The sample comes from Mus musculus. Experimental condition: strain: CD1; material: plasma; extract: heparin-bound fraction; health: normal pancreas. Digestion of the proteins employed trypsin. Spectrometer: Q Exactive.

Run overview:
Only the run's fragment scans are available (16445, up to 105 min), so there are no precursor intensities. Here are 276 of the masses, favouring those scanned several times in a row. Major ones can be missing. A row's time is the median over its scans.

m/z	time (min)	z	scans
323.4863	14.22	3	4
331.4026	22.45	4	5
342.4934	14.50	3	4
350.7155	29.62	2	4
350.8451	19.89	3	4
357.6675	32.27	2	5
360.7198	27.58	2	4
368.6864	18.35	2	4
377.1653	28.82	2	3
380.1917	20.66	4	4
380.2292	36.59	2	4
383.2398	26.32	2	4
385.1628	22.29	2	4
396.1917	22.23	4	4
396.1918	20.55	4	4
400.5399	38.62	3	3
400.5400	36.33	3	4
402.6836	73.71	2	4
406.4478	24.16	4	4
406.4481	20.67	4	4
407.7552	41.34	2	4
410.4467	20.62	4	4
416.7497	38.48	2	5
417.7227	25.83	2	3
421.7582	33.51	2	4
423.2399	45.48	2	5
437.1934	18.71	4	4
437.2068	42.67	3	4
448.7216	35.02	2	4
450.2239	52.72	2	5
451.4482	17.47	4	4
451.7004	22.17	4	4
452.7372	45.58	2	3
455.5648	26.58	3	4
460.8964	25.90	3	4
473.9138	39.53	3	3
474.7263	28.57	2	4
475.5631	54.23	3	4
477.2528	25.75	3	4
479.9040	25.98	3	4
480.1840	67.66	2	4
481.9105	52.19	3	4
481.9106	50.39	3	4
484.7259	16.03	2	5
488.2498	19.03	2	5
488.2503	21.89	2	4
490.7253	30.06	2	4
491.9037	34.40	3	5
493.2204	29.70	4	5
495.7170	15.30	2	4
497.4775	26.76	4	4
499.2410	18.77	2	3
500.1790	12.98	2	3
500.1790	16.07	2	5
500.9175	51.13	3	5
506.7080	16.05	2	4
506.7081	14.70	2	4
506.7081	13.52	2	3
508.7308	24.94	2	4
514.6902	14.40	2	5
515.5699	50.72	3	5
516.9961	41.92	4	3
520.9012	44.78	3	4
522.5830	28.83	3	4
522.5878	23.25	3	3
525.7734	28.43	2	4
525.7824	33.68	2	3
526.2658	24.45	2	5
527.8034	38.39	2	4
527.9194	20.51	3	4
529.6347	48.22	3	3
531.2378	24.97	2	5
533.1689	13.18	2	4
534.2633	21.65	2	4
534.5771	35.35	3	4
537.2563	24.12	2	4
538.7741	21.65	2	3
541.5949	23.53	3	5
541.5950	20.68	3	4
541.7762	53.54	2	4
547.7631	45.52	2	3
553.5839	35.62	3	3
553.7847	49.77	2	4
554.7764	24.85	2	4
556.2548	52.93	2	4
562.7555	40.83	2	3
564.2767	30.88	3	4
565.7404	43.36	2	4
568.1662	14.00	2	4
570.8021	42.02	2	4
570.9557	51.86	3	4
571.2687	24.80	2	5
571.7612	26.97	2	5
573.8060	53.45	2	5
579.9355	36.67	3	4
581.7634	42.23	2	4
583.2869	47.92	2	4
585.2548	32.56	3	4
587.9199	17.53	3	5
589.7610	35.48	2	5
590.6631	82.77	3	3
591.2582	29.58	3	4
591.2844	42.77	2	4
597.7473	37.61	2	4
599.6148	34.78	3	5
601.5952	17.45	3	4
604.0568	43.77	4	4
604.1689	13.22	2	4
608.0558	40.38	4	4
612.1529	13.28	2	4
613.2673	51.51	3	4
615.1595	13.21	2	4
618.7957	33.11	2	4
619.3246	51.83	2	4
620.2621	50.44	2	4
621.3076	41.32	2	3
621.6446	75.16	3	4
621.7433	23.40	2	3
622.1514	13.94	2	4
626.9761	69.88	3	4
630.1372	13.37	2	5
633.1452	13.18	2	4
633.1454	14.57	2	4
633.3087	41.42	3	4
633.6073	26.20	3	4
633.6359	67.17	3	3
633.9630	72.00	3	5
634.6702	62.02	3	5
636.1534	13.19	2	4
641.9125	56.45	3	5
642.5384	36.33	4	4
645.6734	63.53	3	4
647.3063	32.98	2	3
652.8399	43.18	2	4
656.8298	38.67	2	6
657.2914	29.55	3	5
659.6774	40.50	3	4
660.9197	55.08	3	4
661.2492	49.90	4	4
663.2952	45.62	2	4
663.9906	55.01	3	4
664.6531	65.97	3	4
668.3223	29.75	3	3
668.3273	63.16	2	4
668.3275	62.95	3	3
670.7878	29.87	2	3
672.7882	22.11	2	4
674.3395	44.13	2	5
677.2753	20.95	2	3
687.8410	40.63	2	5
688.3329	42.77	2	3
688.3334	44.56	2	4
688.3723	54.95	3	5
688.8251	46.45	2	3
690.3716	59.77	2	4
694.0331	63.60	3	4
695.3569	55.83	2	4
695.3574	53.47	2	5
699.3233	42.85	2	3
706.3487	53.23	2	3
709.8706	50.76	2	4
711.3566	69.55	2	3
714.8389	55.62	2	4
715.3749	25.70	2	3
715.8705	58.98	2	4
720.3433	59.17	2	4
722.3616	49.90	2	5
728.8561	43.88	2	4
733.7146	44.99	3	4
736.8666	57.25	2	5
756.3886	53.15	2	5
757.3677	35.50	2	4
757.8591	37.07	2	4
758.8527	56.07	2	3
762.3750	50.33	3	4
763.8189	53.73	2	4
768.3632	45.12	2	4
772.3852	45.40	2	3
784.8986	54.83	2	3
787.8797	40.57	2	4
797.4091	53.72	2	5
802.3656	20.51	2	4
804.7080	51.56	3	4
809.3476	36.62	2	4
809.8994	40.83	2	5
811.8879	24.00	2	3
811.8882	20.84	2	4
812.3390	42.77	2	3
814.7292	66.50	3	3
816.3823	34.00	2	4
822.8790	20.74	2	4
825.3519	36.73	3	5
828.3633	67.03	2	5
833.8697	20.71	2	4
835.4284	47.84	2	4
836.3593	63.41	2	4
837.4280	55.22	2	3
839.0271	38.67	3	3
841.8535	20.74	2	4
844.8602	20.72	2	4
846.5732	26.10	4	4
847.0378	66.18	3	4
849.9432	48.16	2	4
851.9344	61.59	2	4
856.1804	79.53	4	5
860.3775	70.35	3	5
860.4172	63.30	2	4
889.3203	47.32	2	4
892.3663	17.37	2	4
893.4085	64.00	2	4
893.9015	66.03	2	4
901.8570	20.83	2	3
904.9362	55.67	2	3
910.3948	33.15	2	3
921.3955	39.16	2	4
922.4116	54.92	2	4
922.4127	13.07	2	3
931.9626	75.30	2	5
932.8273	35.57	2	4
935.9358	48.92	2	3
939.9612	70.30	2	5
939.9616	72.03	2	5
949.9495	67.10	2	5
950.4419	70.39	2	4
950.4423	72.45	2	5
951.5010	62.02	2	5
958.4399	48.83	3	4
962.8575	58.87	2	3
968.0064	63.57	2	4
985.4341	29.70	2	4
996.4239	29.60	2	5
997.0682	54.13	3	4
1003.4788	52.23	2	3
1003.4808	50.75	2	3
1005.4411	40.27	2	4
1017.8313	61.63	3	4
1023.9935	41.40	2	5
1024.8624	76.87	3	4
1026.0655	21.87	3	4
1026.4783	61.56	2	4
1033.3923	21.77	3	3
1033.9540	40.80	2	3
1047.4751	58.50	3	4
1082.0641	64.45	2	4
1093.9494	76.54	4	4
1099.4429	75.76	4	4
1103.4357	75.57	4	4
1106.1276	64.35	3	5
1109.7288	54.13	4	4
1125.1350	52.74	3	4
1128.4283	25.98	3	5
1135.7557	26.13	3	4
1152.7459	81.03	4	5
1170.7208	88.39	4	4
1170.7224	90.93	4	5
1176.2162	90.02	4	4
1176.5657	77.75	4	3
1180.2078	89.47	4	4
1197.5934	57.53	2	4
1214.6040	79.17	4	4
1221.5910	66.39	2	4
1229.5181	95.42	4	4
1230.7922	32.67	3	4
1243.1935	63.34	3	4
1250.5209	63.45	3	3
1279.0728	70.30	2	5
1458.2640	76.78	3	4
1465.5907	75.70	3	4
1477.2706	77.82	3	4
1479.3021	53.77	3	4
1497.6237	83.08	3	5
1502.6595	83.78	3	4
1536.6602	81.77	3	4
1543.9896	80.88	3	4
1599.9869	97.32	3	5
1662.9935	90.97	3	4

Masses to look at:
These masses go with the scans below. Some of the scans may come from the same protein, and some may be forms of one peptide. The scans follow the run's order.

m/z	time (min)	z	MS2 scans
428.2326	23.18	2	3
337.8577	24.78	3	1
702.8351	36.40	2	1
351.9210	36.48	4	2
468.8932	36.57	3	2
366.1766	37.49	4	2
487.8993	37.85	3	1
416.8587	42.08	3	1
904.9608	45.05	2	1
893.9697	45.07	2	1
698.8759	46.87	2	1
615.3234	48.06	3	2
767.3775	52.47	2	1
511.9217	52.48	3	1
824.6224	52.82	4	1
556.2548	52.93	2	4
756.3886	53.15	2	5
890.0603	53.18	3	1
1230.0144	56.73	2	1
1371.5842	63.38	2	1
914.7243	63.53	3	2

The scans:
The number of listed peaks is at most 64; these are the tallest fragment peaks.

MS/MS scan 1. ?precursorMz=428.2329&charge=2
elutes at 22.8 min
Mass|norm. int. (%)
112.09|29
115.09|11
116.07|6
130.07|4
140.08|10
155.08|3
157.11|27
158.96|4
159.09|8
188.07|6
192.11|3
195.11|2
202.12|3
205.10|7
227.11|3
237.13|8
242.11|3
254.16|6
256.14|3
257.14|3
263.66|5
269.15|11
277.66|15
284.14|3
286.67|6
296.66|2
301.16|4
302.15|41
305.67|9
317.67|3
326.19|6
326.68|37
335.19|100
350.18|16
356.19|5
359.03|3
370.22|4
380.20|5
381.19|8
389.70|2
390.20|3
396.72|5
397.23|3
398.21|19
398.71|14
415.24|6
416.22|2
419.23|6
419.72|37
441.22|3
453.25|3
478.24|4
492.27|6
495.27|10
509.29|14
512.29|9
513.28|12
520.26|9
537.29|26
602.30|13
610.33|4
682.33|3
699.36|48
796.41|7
Assigned peaks: 205.10 y1; 302.15 y2; 602.30 y5; 699.36 y6; 350.18 y6 2+; 254.16 b2; 398.21 b4; 277.66 b5 2+; 326.19 b6 2+; 284.14 y2-H2O; 441.22 y3-NH3; 682.33 y6-NH3; 237.13 b2-NH3; 380.20 b4-H2O; 381.19 b4-NH3; 537.29 b5-NH3; 269.15 b5-NH3 2+; 317.67 b6-NH3 2+; 370.22 a4; 419.23 precursor-H2O 2+; 419.72 precursor-NH3 2+; 155.08 int(PG); 242.11 int(PGS); 301.16 int(GSR); 495.27 int(PGSRP); 112.09 immonium R-NH3; 159.09 immonium W
Potential peptides:
1. RPGSRPW (0.98)
Protein: Coagulation factor XII (F12, Q80YC5)

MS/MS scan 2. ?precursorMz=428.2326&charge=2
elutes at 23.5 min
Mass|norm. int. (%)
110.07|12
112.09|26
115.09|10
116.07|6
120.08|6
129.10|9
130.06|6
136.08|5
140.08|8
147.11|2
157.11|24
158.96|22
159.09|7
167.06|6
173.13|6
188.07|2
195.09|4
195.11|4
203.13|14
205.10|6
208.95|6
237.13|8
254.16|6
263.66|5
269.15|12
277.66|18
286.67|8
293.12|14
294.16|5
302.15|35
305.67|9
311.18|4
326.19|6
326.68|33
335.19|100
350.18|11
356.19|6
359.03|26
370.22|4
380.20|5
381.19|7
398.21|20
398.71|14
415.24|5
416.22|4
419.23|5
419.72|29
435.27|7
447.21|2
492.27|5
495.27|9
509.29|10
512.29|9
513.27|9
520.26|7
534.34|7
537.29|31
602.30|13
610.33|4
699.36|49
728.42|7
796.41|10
Same precursor as scan 1. The peaks in common include that scan's b4, b5 2+, b6 2+, y1, y2, y5, y6 and y6 2+.
Assigned peaks: 205.10 y1; 302.15 y2; 602.30 y5; 699.36 y6; 350.18 y6 2+; 254.16 b2; 311.18 b3; 398.21 b4; 277.66 b5 2+; 326.19 b6 2+; 237.13 b2-NH3; 294.16 b3-NH3; 380.20 b4-H2O; 381.19 b4-NH3; 537.29 b5-NH3; 269.15 b5-NH3 2+; 370.22 a4; 419.23 precursor-H2O 2+; 419.72 precursor-NH3 2+; 495.27 int(PGSRP); 112.09 immonium R-NH3; 159.09 immonium W
Potential peptides:
1. RPGSRPW (0.99)
Protein: Coagulation factor XII (F12, Q80YC5)

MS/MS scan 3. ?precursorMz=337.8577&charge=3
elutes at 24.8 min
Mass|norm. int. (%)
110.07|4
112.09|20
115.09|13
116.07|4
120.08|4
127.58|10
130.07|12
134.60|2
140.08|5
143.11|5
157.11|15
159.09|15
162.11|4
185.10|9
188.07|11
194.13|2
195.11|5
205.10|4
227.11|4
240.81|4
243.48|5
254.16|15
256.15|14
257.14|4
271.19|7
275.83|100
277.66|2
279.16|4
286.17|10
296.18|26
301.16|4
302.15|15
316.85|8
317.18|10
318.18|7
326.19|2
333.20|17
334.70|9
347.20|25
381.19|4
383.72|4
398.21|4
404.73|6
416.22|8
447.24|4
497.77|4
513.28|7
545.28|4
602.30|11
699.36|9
Against scan 1, the neutral mass is about 156.10 Da heavier. The peaks in common include scan 1's y1, y2, y5 and y6.
Assigned peaks: 205.10 y1; 302.15 y2; 545.28 y4; 602.30 y5; 699.36 y6; 157.11 b2 2+; 277.66 b5 2+; 296.18 b2-NH3; 347.20 b6-NH3 2+; 301.16 int(GSR); 398.21 int(RPGS); 112.09 immonium R-NH3; 159.09 immonium W
Potential peptides:
1. RRPGSRPW (0.99)
Protein: Coagulation factor XII (F12, Q80YC5)

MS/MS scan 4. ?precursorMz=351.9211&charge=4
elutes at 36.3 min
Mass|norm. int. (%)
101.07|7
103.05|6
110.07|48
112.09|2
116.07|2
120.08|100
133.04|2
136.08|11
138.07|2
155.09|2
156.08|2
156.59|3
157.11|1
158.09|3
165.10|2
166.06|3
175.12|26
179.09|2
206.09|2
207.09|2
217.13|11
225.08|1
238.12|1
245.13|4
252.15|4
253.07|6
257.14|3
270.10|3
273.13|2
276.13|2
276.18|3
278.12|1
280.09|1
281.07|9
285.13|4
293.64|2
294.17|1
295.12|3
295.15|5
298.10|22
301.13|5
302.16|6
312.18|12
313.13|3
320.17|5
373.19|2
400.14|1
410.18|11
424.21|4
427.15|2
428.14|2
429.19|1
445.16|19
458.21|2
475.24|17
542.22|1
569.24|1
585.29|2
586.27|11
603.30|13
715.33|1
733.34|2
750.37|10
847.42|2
Assigned peaks: 175.12 y1; 312.18 y2; 156.59 y2 2+; 475.24 y3; 238.12 y3 2+; 603.30 y4; 750.37 y5; 847.42 y6; 424.21 y6 2+; 206.09 b3 2+; 157.11 y1-H2O; 158.09 y1-NH3; 294.17 y2-H2O; 295.15 y2-NH3; 458.21 y3-NH3; 585.29 y4-H2O; 586.27 y4-NH3; 293.64 y4-NH3 2+; 733.34 y5-NH3; 217.13 int(FP-CO); 245.13 int(FP); 257.14 int(HF-CO); 270.10 int(C(cam)H-CO); 273.13 int(YH-CO); 276.13 int(FQ); 285.13 int(HF); 298.10 int(C(cam)H); 301.13 int(YH); 373.19 int(PFQ); 429.19 int(QYH); 445.16 int(C(cam)HF); 542.22 int(C(cam)HFP); 101.07 immonium Q; 110.07 immonium H; 112.09 immonium R-NH3; 120.08 immonium F; 133.04 immonium C(cam); 136.08 immonium Y
Potential peptides:
1. LC(cam)HFPFQYHR (0.99)
Protein: Coagulation factor XII (F12, Q80YC5)

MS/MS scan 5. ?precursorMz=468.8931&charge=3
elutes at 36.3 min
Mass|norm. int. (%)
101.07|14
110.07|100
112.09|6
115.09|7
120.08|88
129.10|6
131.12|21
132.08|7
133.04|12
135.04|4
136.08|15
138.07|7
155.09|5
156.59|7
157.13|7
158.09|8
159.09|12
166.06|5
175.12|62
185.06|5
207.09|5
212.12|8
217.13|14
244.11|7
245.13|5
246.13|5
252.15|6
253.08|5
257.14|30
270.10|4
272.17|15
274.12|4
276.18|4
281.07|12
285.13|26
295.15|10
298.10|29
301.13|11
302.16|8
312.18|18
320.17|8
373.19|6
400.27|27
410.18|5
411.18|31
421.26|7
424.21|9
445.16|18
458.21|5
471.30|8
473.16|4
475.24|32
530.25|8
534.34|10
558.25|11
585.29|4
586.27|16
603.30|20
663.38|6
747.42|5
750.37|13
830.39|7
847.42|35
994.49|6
The same neutral mass as scan 4, in a different charge state and at about the same time. Recurring here: scan 4's y1, y2, y2 2+, y3, y4, y5, y6 and y6 2+.
Assigned peaks: 175.12 y1; 312.18 y2; 156.59 y2 2+; 475.24 y3; 603.30 y4; 750.37 y5; 847.42 y6; 424.21 y6 2+; 994.49 y7; 274.12 b2; 411.18 b3; 558.25 b4; 158.09 y1-NH3; 295.15 y2-NH3; 458.21 y3-NH3; 585.29 y4-H2O; 586.27 y4-NH3; 830.39 y6-NH3; 246.13 a2; 530.25 a4; 217.13 int(FP-CO); 245.13 int(FP); 257.14 int(HF-CO); 270.10 int(C(cam)H-CO); 285.13 int(HF); 298.10 int(C(cam)H); 301.13 int(YH); 373.19 int(PFQ); 445.16 int(C(cam)HF); 101.07 immonium Q; 110.07 immonium H; 112.09 immonium R-NH3; 120.08 immonium F; 133.04 immonium C(cam); 136.08 immonium Y
Potential peptides:
1. LC(cam)HFPFQYHR (0.99)
Protein: Coagulation factor XII (F12, Q80YC5)

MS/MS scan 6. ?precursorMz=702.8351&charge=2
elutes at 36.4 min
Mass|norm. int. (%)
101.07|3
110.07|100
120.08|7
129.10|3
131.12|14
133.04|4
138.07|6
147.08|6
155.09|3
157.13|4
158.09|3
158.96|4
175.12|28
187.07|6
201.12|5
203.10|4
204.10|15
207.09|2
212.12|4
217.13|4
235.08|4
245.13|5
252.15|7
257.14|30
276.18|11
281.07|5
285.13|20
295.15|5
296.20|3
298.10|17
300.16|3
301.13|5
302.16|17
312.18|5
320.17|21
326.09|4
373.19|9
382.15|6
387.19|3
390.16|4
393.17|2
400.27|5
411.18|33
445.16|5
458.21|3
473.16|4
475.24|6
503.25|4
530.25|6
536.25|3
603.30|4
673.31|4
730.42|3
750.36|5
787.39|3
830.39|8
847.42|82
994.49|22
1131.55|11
The same neutral mass as scan 4, at another charge and at about the same time. The peaks in common include that scan's y1, y2, y3, y4, y5 and y6.
Assigned peaks: 175.12 y1; 312.18 y2; 475.24 y3; 603.30 y4; 750.36 y5; 847.42 y6; 994.49 y7; 1131.55 y8; 411.18 b3; 158.09 y1-NH3; 295.15 y2-NH3; 458.21 y3-NH3; 830.39 y6-NH3; 393.17 b3-H2O; 217.13 int(FP-CO); 245.13 int(FP); 257.14 int(HF-CO); 285.13 int(HF); 298.10 int(C(cam)H); 301.13 int(YH); 373.19 int(PFQ); 445.16 int(C(cam)HF); 536.25 int(PFQY); 673.31 int(PFQYH); 101.07 immonium Q; 110.07 immonium H; 120.08 immonium F; 133.04 immonium C(cam)
Potential peptides:
1. LC(cam)HFPFQYHR (0.99)
Protein: Coagulation factor XII (F12, Q80YC5)

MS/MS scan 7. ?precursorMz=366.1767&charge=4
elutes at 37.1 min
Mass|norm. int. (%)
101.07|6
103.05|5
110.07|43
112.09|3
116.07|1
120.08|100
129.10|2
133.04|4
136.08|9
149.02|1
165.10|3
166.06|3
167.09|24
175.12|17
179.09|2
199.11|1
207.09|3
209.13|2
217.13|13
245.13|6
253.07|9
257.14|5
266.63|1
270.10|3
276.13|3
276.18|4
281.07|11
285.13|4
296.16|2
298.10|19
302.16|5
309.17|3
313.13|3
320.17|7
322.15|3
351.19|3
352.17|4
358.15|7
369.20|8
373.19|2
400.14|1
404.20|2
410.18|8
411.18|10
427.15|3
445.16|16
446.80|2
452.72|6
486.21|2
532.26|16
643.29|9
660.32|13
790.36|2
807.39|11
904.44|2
Relative to scan 5, the neutral mass is about 57.02 Da heavier. The peaks in common include that scan's b3 and y1. Moved by the same mass: scan 5's y2 to 369.20, y3 to 532.26, y4 to 660.32, y5 to 807.39, y6 to 904.44.
Assigned peaks: 175.12 y1; 369.20 y2; 532.26 y3; 266.63 y3 2+; 660.32 y4; 807.39 y5; 404.20 y5 2+; 904.44 y6; 452.72 y6 2+; 411.18 b3; 351.19 y2-H2O; 352.17 y2-NH3; 643.29 y4-NH3; 322.15 y4-NH3 2+; 790.36 y5-NH3; 217.13 int(FP-CO); 245.13 int(FP); 257.14 int(HF-CO); 270.10 int(C(cam)H-CO); 276.13 int(FQ); 285.13 int(HF); 298.10 int(C(cam)H); 358.15 int(YH(cam)); 373.19 int(PFQ); 445.16 int(C(cam)HF); 486.21 int(QYH(cam)); 101.07 immonium Q; 110.07 immonium H; 112.09 immonium R-NH3; 120.08 immonium F; 133.04 immonium C(cam); 136.08 immonium Y
Potential peptides:
1. LC(cam)HFPFQYH(cam)R (0.90)
Protein: Coagulation factor XII (F12, Q80YC5)

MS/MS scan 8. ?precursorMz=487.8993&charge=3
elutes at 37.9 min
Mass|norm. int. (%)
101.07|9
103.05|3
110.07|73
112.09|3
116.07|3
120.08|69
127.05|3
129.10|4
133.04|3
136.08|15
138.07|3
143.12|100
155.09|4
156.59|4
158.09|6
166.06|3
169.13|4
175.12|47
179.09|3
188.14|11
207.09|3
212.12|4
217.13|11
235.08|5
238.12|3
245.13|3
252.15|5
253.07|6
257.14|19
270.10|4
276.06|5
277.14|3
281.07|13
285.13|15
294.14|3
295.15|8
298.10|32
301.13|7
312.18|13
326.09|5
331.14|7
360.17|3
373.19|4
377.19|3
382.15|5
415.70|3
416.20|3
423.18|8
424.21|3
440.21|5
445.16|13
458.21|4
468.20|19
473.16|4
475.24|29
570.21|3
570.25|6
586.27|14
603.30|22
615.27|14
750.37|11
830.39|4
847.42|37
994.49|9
Relative to scan 5, the neutral mass is about 57.02 Da heavier. The peaks in common include that scan's y2, y2 2+, y3, y4, y5, y6, y6 2+ and y7. Moved by the same mass: that scan's b2 to 331.14, b3 to 468.20, b4 to 615.27.
Assigned peaks: 175.12 y1; 312.18 y2; 156.59 y2 2+; 475.24 y3; 238.12 y3 2+; 603.30 y4; 750.37 y5; 847.42 y6; 424.21 y6 2+; 994.49 y7; 331.14 b2; 468.20 b3; 615.27 b4; 158.09 y1-NH3; 295.15 y2-NH3; 458.21 y3-NH3; 586.27 y4-NH3; 830.39 y6-NH3; 415.70 y6-NH3 2+; 143.12 a1; 440.21 a3; 217.13 int(FP-CO); 245.13 int(FP); 257.14 int(HF-CO); 270.10 int(C(cam)H-CO); 285.13 int(HF); 298.10 int(C(cam)H); 301.13 int(YH); 373.19 int(PFQ); 445.16 int(C(cam)HF); 101.07 immonium Q; 110.07 immonium H; 112.09 immonium R-NH3; 120.08 immonium F; 133.04 immonium C(cam); 136.08 immonium Y
Potential peptides:
1. (cam)-LC(cam)HFPFQYHR (0.85)
Protein: Coagulation factor XII (F12, Q80YC5)

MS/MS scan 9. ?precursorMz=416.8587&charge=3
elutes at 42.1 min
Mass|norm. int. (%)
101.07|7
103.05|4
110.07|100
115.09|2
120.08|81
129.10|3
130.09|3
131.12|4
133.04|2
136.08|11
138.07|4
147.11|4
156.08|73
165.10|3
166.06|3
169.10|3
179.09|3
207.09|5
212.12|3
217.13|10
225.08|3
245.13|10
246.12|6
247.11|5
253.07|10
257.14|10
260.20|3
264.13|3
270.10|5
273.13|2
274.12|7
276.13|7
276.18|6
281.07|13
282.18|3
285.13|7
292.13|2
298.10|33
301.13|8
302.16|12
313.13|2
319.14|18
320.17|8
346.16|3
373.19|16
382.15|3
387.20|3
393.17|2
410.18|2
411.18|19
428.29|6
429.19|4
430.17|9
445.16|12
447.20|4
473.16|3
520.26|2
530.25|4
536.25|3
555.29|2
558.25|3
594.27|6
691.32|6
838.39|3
Compared with scan 4, the neutral mass is about 156.10 Da lighter. Moved by the same mass: that scan's y2 to 156.08 (y1 here), y3 to 319.14 (y2 here), y4 to 447.20 (y3 here), y5 to 594.27 (y4 here), y6 to 691.32 (y5 here).
Assigned peaks: 156.08 y1; 319.14 y2; 447.20 y3; 594.27 y4; 691.32 y5; 346.16 y5 2+; 838.39 y6; 274.12 b2; 411.18 b3; 558.25 b4; 138.07 y1-H2O; 301.13 y2-H2O; 429.19 y3-H2O; 430.17 y3-NH3; 393.17 b3-H2O; 530.25 a4; 217.13 int(FP-CO); 245.13 int(FP); 257.14 int(HF-CO); 264.13 int(QY-CO); 270.10 int(C(cam)H-CO); 276.13 int(FQ); 285.13 int(HF); 292.13 int(QY); 298.10 int(C(cam)H); 373.19 int(PFQ); 445.16 int(C(cam)HF); 520.26 int(FPFQ); 536.25 int(PFQY); 101.07 immonium Q; 110.07 immonium H; 120.08 immonium F; 133.04 immonium C(cam); 136.08 immonium Y
Potential peptides:
1. LC(cam)HFPFQYH (0.99)
Protein: Coagulation factor XII (F12, Q80YC5)

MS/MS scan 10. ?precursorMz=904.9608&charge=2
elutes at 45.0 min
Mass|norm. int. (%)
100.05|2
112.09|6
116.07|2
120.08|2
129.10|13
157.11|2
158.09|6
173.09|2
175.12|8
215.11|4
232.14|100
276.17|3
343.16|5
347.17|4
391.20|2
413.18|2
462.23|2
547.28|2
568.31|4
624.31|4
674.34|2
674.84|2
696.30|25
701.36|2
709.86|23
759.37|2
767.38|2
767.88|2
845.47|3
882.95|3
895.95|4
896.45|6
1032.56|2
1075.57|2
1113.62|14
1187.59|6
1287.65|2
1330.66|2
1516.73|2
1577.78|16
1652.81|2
Assigned peaks: 175.12 y1; 232.14 y2; 347.17 y3; 547.28 y5; 1113.62 y11; 674.34 y13 2+; 709.86 y14 2+; 767.38 y15 2+; 276.17 b2; 391.20 b3; 462.23 b4; 696.30 b6; 1577.78 b15; 157.11 y1-H2O; 158.09 y1-NH3; 215.11 y2-NH3; 1330.66 y13-NH3; 701.36 y14-NH3 2+; 1516.73 y15-NH3; 895.95 precursor-H2O 2+; 896.45 precursor-NH3 2+; 112.09 immonium R-NH3; 120.08 immonium F; 674.84 y13 2+ isotope; 767.88 y15 2+ isotope
Potential peptides:
1. FKDAPDGPTVVLTVDGR plus a sodium ion in place of a proton (+21.982 Da), site not determined (0.90)
Protein: Coagulation factor XII (F12, Q80YC5)

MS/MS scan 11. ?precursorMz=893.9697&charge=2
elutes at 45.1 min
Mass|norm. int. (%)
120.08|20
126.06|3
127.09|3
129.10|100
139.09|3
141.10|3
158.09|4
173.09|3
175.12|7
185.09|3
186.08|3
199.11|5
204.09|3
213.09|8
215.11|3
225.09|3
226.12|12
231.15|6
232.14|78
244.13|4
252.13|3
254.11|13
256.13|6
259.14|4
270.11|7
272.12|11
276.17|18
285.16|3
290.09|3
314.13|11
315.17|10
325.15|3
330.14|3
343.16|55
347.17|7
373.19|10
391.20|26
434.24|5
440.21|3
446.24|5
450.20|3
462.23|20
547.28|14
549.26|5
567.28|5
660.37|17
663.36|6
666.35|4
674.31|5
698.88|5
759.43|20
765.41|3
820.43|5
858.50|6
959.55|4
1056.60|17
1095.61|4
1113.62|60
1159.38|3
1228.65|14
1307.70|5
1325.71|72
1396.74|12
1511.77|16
Relative to scan 10, the neutral mass is about 21.98 Da lighter. Recurring here: that scan's b2, b3, b4, y1, y2, y3, y5 and y11. Shifted by that mass, divided by the ion's charge: that scan's b6 to 674.31, y13 2+ to 663.36, y14 2+ to 698.88.
Assigned peaks: 175.12 y1; 232.14 y2; 347.17 y3; 446.24 y4; 547.28 y5; 660.37 y6; 759.43 y7; 858.50 y8; 959.55 y9; 1056.60 y10; 1113.62 y11; 1228.65 y12; 1325.71 y13; 663.36 y13 2+; 1396.74 y14; 698.88 y14 2+; 1511.77 y15; 820.43 y16 2+; 276.17 b2; 391.20 b3; 462.23 b4; 674.31 b6; 158.09 y1-NH3; 215.11 y2-NH3; 330.14 y3-NH3; 1095.61 y11-H2O; 1307.70 y13-H2O; 259.14 b2-NH3; 373.19 b3-H2O; 434.24 a4; 185.09 int(PD-CO); 199.11 int(PT); 213.09 int(PD); 244.13 int(KD); 256.13 int(GPT); 270.11 int(PDG); 272.12 int(VDG); 315.17 int(KDA); 567.28 int(PDGPTV); 120.08 immonium F
Potential peptides:
1. FKDAPDGPTVVLTVDGR (0.99)
Protein: Coagulation factor XII (F12, Q80YC5)

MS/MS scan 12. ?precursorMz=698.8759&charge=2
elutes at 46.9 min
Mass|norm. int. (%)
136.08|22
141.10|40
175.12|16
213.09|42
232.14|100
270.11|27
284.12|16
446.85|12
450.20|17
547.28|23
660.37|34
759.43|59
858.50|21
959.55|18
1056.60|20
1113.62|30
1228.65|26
Against scan 11, this peptide measures about 390.19 Da lighter. Recurring here: that scan's y5, y6, y7, y8, y9, y10, y11 and y12. Shifted by that mass: scan 11's b6 to 284.12 (b3 here).
Assigned peaks: 175.12 y1; 232.14 y2; 547.28 y5; 660.37 y6; 759.43 y7; 858.50 y8; 959.55 y9; 1056.60 y10; 1113.62 y11; 1228.65 y12; 284.12 b3; 141.10 a2; 213.09 int(PD); 270.11 int(PDG)
Potential peptides:
1. APDGPTVVLTVDGR (0.99)
Protein: Coagulation factor XII (F12, Q80YC5)

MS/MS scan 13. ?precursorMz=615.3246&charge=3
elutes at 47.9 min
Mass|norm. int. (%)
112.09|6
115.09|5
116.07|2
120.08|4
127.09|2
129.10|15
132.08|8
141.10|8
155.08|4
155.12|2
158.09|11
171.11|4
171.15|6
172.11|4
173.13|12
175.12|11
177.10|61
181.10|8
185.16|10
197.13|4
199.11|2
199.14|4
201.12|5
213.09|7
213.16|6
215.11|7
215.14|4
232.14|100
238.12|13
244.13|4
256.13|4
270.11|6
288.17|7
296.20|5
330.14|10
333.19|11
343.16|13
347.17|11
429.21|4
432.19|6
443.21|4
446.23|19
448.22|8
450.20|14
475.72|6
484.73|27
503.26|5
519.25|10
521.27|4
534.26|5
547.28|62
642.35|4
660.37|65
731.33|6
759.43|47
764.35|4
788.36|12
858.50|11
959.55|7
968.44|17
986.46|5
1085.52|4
Relative to scan 11, the neutral mass is about 57.03 Da heavier. Shared peaks include scan 11's y2, y3, y4, y5, y6, y7, y8 and y9. Shifted by that mass: scan 11's b2 to 333.19, b3 to 448.22, b4 to 519.25, b6 to 731.33.
Assigned peaks: 175.12 y1; 232.14 y2; 347.17 y3; 446.23 y4; 547.28 y5; 660.37 y6; 759.43 y7; 858.50 y8; 959.55 y9; 333.19 b2; 448.22 b3; 519.25 b4; 731.33 b6; 788.36 b7; 443.21 b8 2+; 986.46 b9; 1085.52 b10; 158.09 y1-NH3; 215.11 y2-NH3; 330.14 y3-NH3; 429.21 y4-NH3; 642.35 y6-H2O; 968.44 b9-H2O; 484.73 b9-H2O 2+; 534.26 b10-H2O 2+; 177.10 a1; 127.09 int(GP-CO); 155.08 int(GP); 171.11 int(PT-CO); 171.15 int(VV-CO); 173.13 int(TV-CO); 181.10 int(PT-H2O); 185.16 int(VL-CO); 197.13 int(LT-H2O); 199.11 int(PT); 199.14 int(VV); 201.12 int(TV); 213.09 int(PD); 213.16 int(VL); 215.14 int(LT); 238.12 int(GPT-H2O); 244.13 int(KD); 256.13 int(GPT); 270.11 int(PDG); 112.09 immonium R-NH3; 120.08 immonium F
Potential peptides:
1. (cam)-FKDAPDGPTVVLTVDGR (0.60)
2. FK(cam)DAPDGPTVVLTVDGR (0.15)
The site of the modification is ambiguous.
Protein: Coagulation factor XII (F12, Q80YC5), if the peptide is right

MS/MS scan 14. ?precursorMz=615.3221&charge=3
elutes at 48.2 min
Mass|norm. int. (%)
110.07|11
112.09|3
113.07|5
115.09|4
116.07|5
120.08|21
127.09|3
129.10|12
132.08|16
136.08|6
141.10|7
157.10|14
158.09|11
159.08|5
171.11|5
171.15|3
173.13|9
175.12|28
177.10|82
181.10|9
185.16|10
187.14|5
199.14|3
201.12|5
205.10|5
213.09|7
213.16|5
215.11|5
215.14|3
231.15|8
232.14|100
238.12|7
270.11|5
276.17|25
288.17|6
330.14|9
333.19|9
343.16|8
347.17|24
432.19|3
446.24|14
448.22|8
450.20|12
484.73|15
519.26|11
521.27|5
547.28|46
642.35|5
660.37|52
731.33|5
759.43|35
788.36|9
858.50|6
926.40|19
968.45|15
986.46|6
Against scan 11, this peptide measures about 57.02 Da heavier. Shared peaks include scan 11's y1, y2, y3, y4, y5, y6, y7 and y8. Moved by the same mass: that scan's b2 to 333.19, b3 to 448.22, b4 to 519.26, b6 to 731.33.
Assigned peaks: 175.12 y1; 232.14 y2; 347.17 y3; 446.24 y4; 547.28 y5; 660.37 y6; 759.43 y7; 858.50 y8; 333.19 b2; 448.22 b3; 519.26 b4; 731.33 b6; 788.36 b7; 986.46 b9; 158.09 y1-NH3; 215.11 y2-NH3; 330.14 y3-NH3; 642.35 y6-H2O; 968.45 b9-H2O; 484.73 b9-H2O 2+; 177.10 a1; 171.15 int(VV-CO); 173.13 int(TV-CO); 185.16 int(VL-CO); 187.14 int(LT-CO); 199.14 int(VV); 201.12 int(TV); 213.09 int(PD); 213.16 int(VL); 215.14 int(LT); 270.11 int(PDG); 112.09 immonium R-NH3; 120.08 immonium F
Potential peptides:
1. (cam)-FKDAPDGPTVVLTVDGR (0.65)
Protein: Coagulation factor XII (F12, Q80YC5), if the peptide is right

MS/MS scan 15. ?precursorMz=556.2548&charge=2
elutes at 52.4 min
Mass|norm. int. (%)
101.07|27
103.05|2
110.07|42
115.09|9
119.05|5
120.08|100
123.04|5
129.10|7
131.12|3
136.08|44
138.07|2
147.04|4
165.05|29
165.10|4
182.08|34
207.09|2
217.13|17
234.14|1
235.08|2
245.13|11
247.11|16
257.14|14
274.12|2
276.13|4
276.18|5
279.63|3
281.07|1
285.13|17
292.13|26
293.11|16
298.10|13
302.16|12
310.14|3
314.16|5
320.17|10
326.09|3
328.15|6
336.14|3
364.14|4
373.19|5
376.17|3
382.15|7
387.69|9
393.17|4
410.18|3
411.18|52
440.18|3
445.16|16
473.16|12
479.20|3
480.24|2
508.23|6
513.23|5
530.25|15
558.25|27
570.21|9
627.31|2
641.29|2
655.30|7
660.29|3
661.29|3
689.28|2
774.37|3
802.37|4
Compared with scan 9, the neutral mass is about 137.06 Da lighter. The peaks in common include that scan's b2, b3 and b4. Moved by the same mass: scan 9's y2 to 182.08 (y1 here), y3 to 310.14 (y2 here).
Assigned peaks: 182.08 y1; 310.14 y2; 274.12 b2; 411.18 b3; 558.25 b4; 279.63 b4 2+; 655.30 b5; 328.15 b5 2+; 802.37 b6; 292.13 y2-H2O; 293.11 y2-NH3; 440.18 y3-NH3; 393.17 b3-H2O; 530.25 a4; 627.31 a5; 774.37 a6; 217.13 int(FP-CO); 245.13 int(FP); 257.14 int(HF-CO); 276.13 int(FQ); 285.13 int(HF); 298.10 int(C(cam)H); 373.19 int(PFQ); 445.16 int(C(cam)HF); 101.07 immonium Q; 110.07 immonium H; 120.08 immonium F; 136.08 immonium Y
Potential peptides:
1. LC(cam)HFPFQY (0.98)
Protein: Coagulation factor XII (F12, Q80YC5)

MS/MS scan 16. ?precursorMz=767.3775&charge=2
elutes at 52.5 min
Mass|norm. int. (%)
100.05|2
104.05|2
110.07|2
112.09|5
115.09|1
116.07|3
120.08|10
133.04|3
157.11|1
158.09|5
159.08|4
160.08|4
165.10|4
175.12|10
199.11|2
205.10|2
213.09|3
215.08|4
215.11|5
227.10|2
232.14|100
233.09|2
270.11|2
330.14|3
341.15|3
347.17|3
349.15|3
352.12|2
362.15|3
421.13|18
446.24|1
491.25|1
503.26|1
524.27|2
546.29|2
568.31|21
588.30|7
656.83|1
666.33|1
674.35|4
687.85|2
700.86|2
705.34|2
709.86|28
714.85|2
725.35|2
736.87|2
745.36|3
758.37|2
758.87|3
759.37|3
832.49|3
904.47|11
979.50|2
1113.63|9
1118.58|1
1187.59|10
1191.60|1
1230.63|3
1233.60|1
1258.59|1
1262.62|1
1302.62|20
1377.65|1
Assigned peaks: -
Potential peptides: unknown

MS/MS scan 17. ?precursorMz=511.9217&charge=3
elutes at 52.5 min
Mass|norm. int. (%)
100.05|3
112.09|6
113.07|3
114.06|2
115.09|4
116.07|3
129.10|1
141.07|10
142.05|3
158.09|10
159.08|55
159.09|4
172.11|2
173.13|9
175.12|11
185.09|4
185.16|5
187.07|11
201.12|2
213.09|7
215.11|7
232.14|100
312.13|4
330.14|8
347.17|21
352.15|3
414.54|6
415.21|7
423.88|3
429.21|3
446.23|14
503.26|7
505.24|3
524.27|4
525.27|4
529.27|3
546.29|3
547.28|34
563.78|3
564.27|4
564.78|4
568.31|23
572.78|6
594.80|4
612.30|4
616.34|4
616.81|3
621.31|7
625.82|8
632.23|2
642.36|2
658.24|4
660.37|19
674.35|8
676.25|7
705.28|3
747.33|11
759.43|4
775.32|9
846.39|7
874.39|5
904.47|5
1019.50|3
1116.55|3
Against scan 10, the neutral mass is about 275.16 Da lighter. The peaks in common include scan 10's y1, y2, y3, y5 and y13 2+. Shifted by that mass: scan 10's b4 to 187.07 (b2 here).
Assigned peaks: 175.12 y1; 232.14 y2; 347.17 y3; 446.23 y4; 547.28 y5; 660.37 y6; 759.43 y7; 625.82 y12 2+; 674.35 y13 2+; 187.07 b2; 676.25 b7; 775.32 b8; 874.39 b9; 158.09 y1-NH3; 215.11 y2-NH3; 330.14 y3-NH3; 429.21 y4-NH3; 529.27 y5-H2O; 642.36 y6-H2O; 616.81 y12-H2O 2+; 658.24 b7-H2O; 159.08 a2; 747.33 a8; 846.39 a9; 173.13 int(TV-CO); 201.12 int(TV); 112.09 immonium R-NH3
Potential peptides:
1. DAPDGPTVVLTVDGR with a sodium ion in place of a proton (+21.982 Da); the site is not settled (0.90)
Protein: Coagulation factor XII (F12, Q80YC5)

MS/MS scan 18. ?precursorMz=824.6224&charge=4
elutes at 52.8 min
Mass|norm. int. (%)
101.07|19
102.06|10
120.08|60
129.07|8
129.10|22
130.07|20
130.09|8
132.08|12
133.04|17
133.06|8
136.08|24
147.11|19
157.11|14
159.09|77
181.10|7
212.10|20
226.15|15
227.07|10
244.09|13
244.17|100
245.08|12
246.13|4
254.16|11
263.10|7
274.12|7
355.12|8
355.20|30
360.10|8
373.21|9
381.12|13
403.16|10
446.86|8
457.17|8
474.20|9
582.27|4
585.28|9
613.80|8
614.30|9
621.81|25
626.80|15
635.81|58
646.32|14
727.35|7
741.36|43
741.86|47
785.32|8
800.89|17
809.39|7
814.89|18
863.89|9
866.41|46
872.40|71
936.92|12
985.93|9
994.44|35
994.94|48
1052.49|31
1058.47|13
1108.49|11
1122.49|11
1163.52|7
Assigned peaks: 147.11 y1; 244.17 y2; 373.21 y3; 646.32 y5; 809.39 y6; 866.41 y7; 1052.49 y8; 254.16 b2; 585.28 b10 2+; 635.81 b11 2+; 741.36 b13 2+; 814.89 b14 2+; 872.40 b15 2+; 936.92 b16 2+; 994.44 b17 2+; 1058.47 b18 2+; 1122.49 b19 2+; 129.10 y1-H2O; 130.09 y1-NH3; 226.15 y2-H2O; 355.20 y3-H2O; 1163.52 y9-NH3; 626.80 b11-H2O 2+; 863.89 b15-NH3 2+; 985.93 b17-NH3 2+; 212.10 int(PN); 227.07 int(DE-H2O); 244.09 int(DQ); 245.08 int(DE); 246.13 int(C(cam)L-CO); 263.10 int(FD); 274.12 int(C(cam)L); 360.10 int(DED); 381.12 int(GYC(cam)); 403.16 int(C(cam)LE); 474.20 int(PNFD); 101.07 immonium Q; 102.06 immonium E; 120.08 immonium F; 133.04 immonium C(cam); 136.08 immonium Y; 159.09 immonium W; 741.86 b13 2+ isotope; 994.94 b17 2+ isotope
Potential peptides:
1. RPGSRPWC(cam)ATTPNFDEDQQWGYC(cam)LEPK (0.99)
Protein: Coagulation factor XII (F12, Q80YC5)

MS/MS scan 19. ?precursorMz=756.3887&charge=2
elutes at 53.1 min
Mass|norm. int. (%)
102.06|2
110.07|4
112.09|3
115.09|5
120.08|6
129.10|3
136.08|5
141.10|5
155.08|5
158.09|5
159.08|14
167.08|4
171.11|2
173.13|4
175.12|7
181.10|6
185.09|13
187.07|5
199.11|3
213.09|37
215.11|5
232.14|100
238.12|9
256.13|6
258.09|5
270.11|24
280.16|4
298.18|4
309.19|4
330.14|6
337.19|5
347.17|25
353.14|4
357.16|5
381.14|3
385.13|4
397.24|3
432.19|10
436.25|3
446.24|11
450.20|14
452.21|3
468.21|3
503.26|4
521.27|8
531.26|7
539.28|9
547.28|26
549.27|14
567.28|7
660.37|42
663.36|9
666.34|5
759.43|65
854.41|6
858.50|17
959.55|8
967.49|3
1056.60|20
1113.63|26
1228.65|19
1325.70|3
Relative to scan 17, the neutral mass is about 21.98 Da lighter. The peaks in common include that scan's b2, y1, y2, y3, y4, y5, y6 and y7. Shifted by that mass, divided by the ion's charge: scan 17's y13 2+ to 663.36.
Assigned peaks: 175.12 y1; 232.14 y2; 347.17 y3; 446.24 y4; 547.28 y5; 660.37 y6; 759.43 y7; 858.50 y8; 959.55 y9; 1056.60 y10; 1113.63 y11; 1228.65 y12; 1325.70 y13; 663.36 y13 2+; 187.07 b2; 158.09 y1-NH3; 215.11 y2-NH3; 330.14 y3-NH3; 381.14 b4-H2O; 159.08 a2; 256.13 a3; 155.08 int(GP); 171.11 int(PT-CO); 181.10 int(PT-H2O); 185.09 int(PD-CO); 199.11 int(PT); 213.09 int(PD); 270.11 int(PDG); 280.16 int(PTV-H2O); 298.18 int(PTV); 397.24 int(PTVV); 468.21 int(PDGPT); 567.28 int(PDGPTV); 112.09 immonium R-NH3
Potential peptides:
1. DAPDGPTVVLTVDGR (0.99)
Protein: Coagulation factor XII (F12, Q80YC5)

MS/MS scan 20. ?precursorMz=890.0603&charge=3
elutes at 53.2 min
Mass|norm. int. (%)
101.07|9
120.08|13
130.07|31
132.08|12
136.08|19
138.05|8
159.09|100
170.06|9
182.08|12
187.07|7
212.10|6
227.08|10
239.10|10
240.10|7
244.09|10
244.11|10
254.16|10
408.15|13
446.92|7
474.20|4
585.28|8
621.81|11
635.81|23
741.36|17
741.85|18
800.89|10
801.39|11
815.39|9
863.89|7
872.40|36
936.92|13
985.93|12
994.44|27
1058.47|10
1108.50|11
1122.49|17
Against scan 18, the neutral mass is about 627.30 Da lighter. Recurring here: scan 18's b10 2+, b11 2+, b13 2+, b15 2+, b16 2+, b17 2+, b18 2+ and b19 2+. Moved by the same mass: scan 18's y6 to 182.08 (y1 here), y7 to 239.10 (y2 here).
Assigned peaks: 182.08 y1; 239.10 y2; 254.16 b2; 585.28 b10 2+; 635.81 b11 2+; 741.36 b13 2+; 872.40 b15 2+; 936.92 b16 2+; 994.44 b17 2+; 1058.47 b18 2+; 1122.49 b19 2+; 863.89 b15-NH3 2+; 985.93 b17-NH3 2+; 212.10 int(PN); 244.09 int(DQ); 244.11 int(WG); 474.20 int(PNFD); 101.07 immonium Q; 120.08 immonium F; 136.08 immonium Y; 159.09 immonium W; 741.85 b13 2+ isotope
Potential peptides:
1. RPGSRPWC(cam)ATTPNFDEDQQWGY (0.99)
Protein: Coagulation factor XII (F12, Q80YC5)

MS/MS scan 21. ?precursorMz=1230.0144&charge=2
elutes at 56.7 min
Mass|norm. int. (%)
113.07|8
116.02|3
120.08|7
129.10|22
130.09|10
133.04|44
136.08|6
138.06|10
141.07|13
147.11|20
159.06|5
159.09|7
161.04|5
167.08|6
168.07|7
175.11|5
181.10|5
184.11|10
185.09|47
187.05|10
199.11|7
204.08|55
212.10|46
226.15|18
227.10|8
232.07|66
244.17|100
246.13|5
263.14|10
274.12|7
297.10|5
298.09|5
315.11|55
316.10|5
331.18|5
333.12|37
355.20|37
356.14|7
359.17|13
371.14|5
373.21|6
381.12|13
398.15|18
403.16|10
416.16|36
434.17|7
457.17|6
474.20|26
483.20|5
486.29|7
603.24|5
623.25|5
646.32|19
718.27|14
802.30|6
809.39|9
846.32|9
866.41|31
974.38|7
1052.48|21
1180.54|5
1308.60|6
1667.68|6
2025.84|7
Against scan 18, this peptide measures about 836.45 Da lighter. The peaks in common include that scan's y1, y2, y3, y5, y6, y7 and y8.
Assigned peaks: 147.11 y1; 244.17 y2; 373.21 y3; 486.29 y4; 646.32 y5; 809.39 y6; 866.41 y7; 1052.48 y8; 1180.54 y9; 1308.60 y10; 1667.68 y13; 232.07 b2; 333.12 b3; 434.17 b4; 129.10 y1-H2O; 130.09 y1-NH3; 226.15 y2-H2O; 355.20 y3-H2O; 315.11 b3-H2O; 416.16 b4-H2O; 133.04 a1; 204.08 a2; 181.10 int(TP-H2O); 184.11 int(PN-CO); 199.11 int(TP); 212.10 int(PN); 227.10 int(EP); 246.13 int(C(cam)L-CO); 274.12 int(C(cam)L); 359.17 int(PNF); 381.12 int(GYC(cam)); 403.16 int(C(cam)LE); 474.20 int(PNFD); 603.24 int(PNFDE); 718.27 int(PNFDED); 120.08 immonium F; 136.08 immonium Y; 159.09 immonium W
Potential peptides:
1. C(cam)ATTPNFDEDQQWGYC(cam)LEPK (0.99)
Protein: Coagulation factor XII (F12, Q80YC5)

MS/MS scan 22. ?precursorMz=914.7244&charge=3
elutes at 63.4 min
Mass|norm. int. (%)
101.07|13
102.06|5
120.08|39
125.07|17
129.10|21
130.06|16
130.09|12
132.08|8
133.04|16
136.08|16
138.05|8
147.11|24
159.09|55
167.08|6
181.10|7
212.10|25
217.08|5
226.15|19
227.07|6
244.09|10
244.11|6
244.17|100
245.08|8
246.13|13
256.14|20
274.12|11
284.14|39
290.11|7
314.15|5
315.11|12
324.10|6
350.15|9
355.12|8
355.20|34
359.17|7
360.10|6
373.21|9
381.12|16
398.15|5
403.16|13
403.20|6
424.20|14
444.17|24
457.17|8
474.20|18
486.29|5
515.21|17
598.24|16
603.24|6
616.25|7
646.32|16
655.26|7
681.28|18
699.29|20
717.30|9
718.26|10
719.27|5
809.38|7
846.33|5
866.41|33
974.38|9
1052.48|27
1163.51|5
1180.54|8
Against scan 21, this peptide measures about 283.14 Da heavier. Recurring here: scan 21's y2, y3, y4, y5, y6, y7, y8 and y9. Shifted by that mass: scan 21's b2 to 515.21 (b4 here), b3 to 616.25 (b5 here), b4 to 717.30 (b6 here).
Assigned peaks: 147.11 y1; 244.17 y2; 373.21 y3; 486.29 y4; 646.32 y5; 809.38 y6; 866.41 y7; 1052.48 y8; 1180.54 y9; 284.14 b2; 444.17 b3; 515.21 b4; 616.25 b5; 717.30 b6; 129.10 y1-H2O; 130.09 y1-NH3; 226.15 y2-H2O; 355.20 y3-H2O; 1163.51 y9-NH3; 598.24 b5-H2O; 699.29 b6-H2O; 256.14 a2; 212.10 int(PN); 217.08 int(DE-CO); 227.07 int(DE-H2O); 244.09 int(DQ); 244.11 int(WG); 245.08 int(DE); 246.13 int(C(cam)L-CO); 274.12 int(C(cam)L); 324.10 int(YC(cam)); 359.17 int(PNF); 360.10 int(DED); 381.12 int(GYC(cam)); 403.16 int(C(cam)LE); 474.20 int(PNFD); 603.24 int(PNFDE); 101.07 immonium Q; 102.06 immonium E; 120.08 immonium F; 133.04 immonium C(cam); 136.08 immonium Y; 159.09 immonium W
Potential peptides:
1. PWC(cam)ATTPNFDEDQQWGYC(cam)LEPK (0.99)
Protein: Coagulation factor XII (F12, Q80YC5)

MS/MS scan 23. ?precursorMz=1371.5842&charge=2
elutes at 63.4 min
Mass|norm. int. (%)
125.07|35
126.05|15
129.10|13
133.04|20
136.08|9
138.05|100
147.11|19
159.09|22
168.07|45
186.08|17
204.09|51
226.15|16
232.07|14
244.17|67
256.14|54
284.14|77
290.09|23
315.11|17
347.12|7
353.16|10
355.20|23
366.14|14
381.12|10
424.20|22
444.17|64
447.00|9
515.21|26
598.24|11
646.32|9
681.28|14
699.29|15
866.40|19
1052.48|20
The same neutral mass as scan 22, in a different charge state and at about the same time. Recurring here: scan 22's b2, b3, b4, y1, y2, y5, y7 and y8.
Assigned peaks: 147.11 y1; 244.17 y2; 646.32 y5; 866.40 y7; 1052.48 y8; 284.14 b2; 444.17 b3; 515.21 b4; 129.10 y1-H2O; 226.15 y2-H2O; 355.20 y3-H2O; 598.24 b5-H2O; 699.29 b6-H2O; 256.14 a2; 232.07 int(C(cam)A); 347.12 int(WC(cam)); 381.12 int(GYC(cam)); 133.04 immonium C(cam); 136.08 immonium Y; 159.09 immonium W
Potential peptides:
1. PWC(cam)ATTPNFDEDQQWGYC(cam)LEPK (0.90)
Protein: Coagulation factor XII (F12, Q80YC5)

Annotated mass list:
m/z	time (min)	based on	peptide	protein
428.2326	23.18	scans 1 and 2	RPGSRPW	F12
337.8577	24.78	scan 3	RRPGSRPW	F12
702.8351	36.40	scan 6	LC(cam)HFPFQYHR	F12
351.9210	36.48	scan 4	LC(cam)HFPFQYHR	F12
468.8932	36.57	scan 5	LC(cam)HFPFQYHR	F12
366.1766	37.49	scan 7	LC(cam)HFPFQYH(cam)R	F12
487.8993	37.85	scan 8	(cam)-LC(cam)HFPFQYHR	F12
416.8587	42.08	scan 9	LC(cam)HFPFQYH	F12
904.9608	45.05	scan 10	FKDAPDGPTVVLTVDGR and a sodium ion in place of a proton (+21.982 Da), position not fixed by the fragments	F12
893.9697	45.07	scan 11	FKDAPDGPTVVLTVDGR	F12
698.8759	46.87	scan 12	APDGPTVVLTVDGR	F12
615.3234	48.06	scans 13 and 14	(cam)-FKDAPDGPTVVLTVDGR (uncertain)	F12, if the peptide is right
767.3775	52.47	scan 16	unassigned	-
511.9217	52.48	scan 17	DAPDGPTVVLTVDGR with a sodium ion in place of a proton (+21.982 Da); the site is not settled	F12
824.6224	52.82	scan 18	RPGSRPWC(cam)ATTPNFDEDQQWGYC(cam)LEPK	F12
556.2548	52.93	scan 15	LC(cam)HFPFQY	F12
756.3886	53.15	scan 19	DAPDGPTVVLTVDGR	F12
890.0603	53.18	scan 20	RPGSRPWC(cam)ATTPNFDEDQQWGY	F12
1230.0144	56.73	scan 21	C(cam)ATTPNFDEDQQWGYC(cam)LEPK	F12
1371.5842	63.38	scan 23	PWC(cam)ATTPNFDEDQQWGYC(cam)LEPK	F12
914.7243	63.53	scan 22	PWC(cam)ATTPNFDEDQQWGYC(cam)LEPK	F12

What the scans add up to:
- Scans 1, 2, 3, 4, 5, 6, 7, 8, 9, 10, 11, 12, 15, 17, 18, 19, 20, 21, 22 and 23: 12 peptides of Coagulation factor XII (F12, Q80YC5). These scans cover residues 29-55 and 65-92 of its 597 residues. Scans 13 and 14 may belong here too.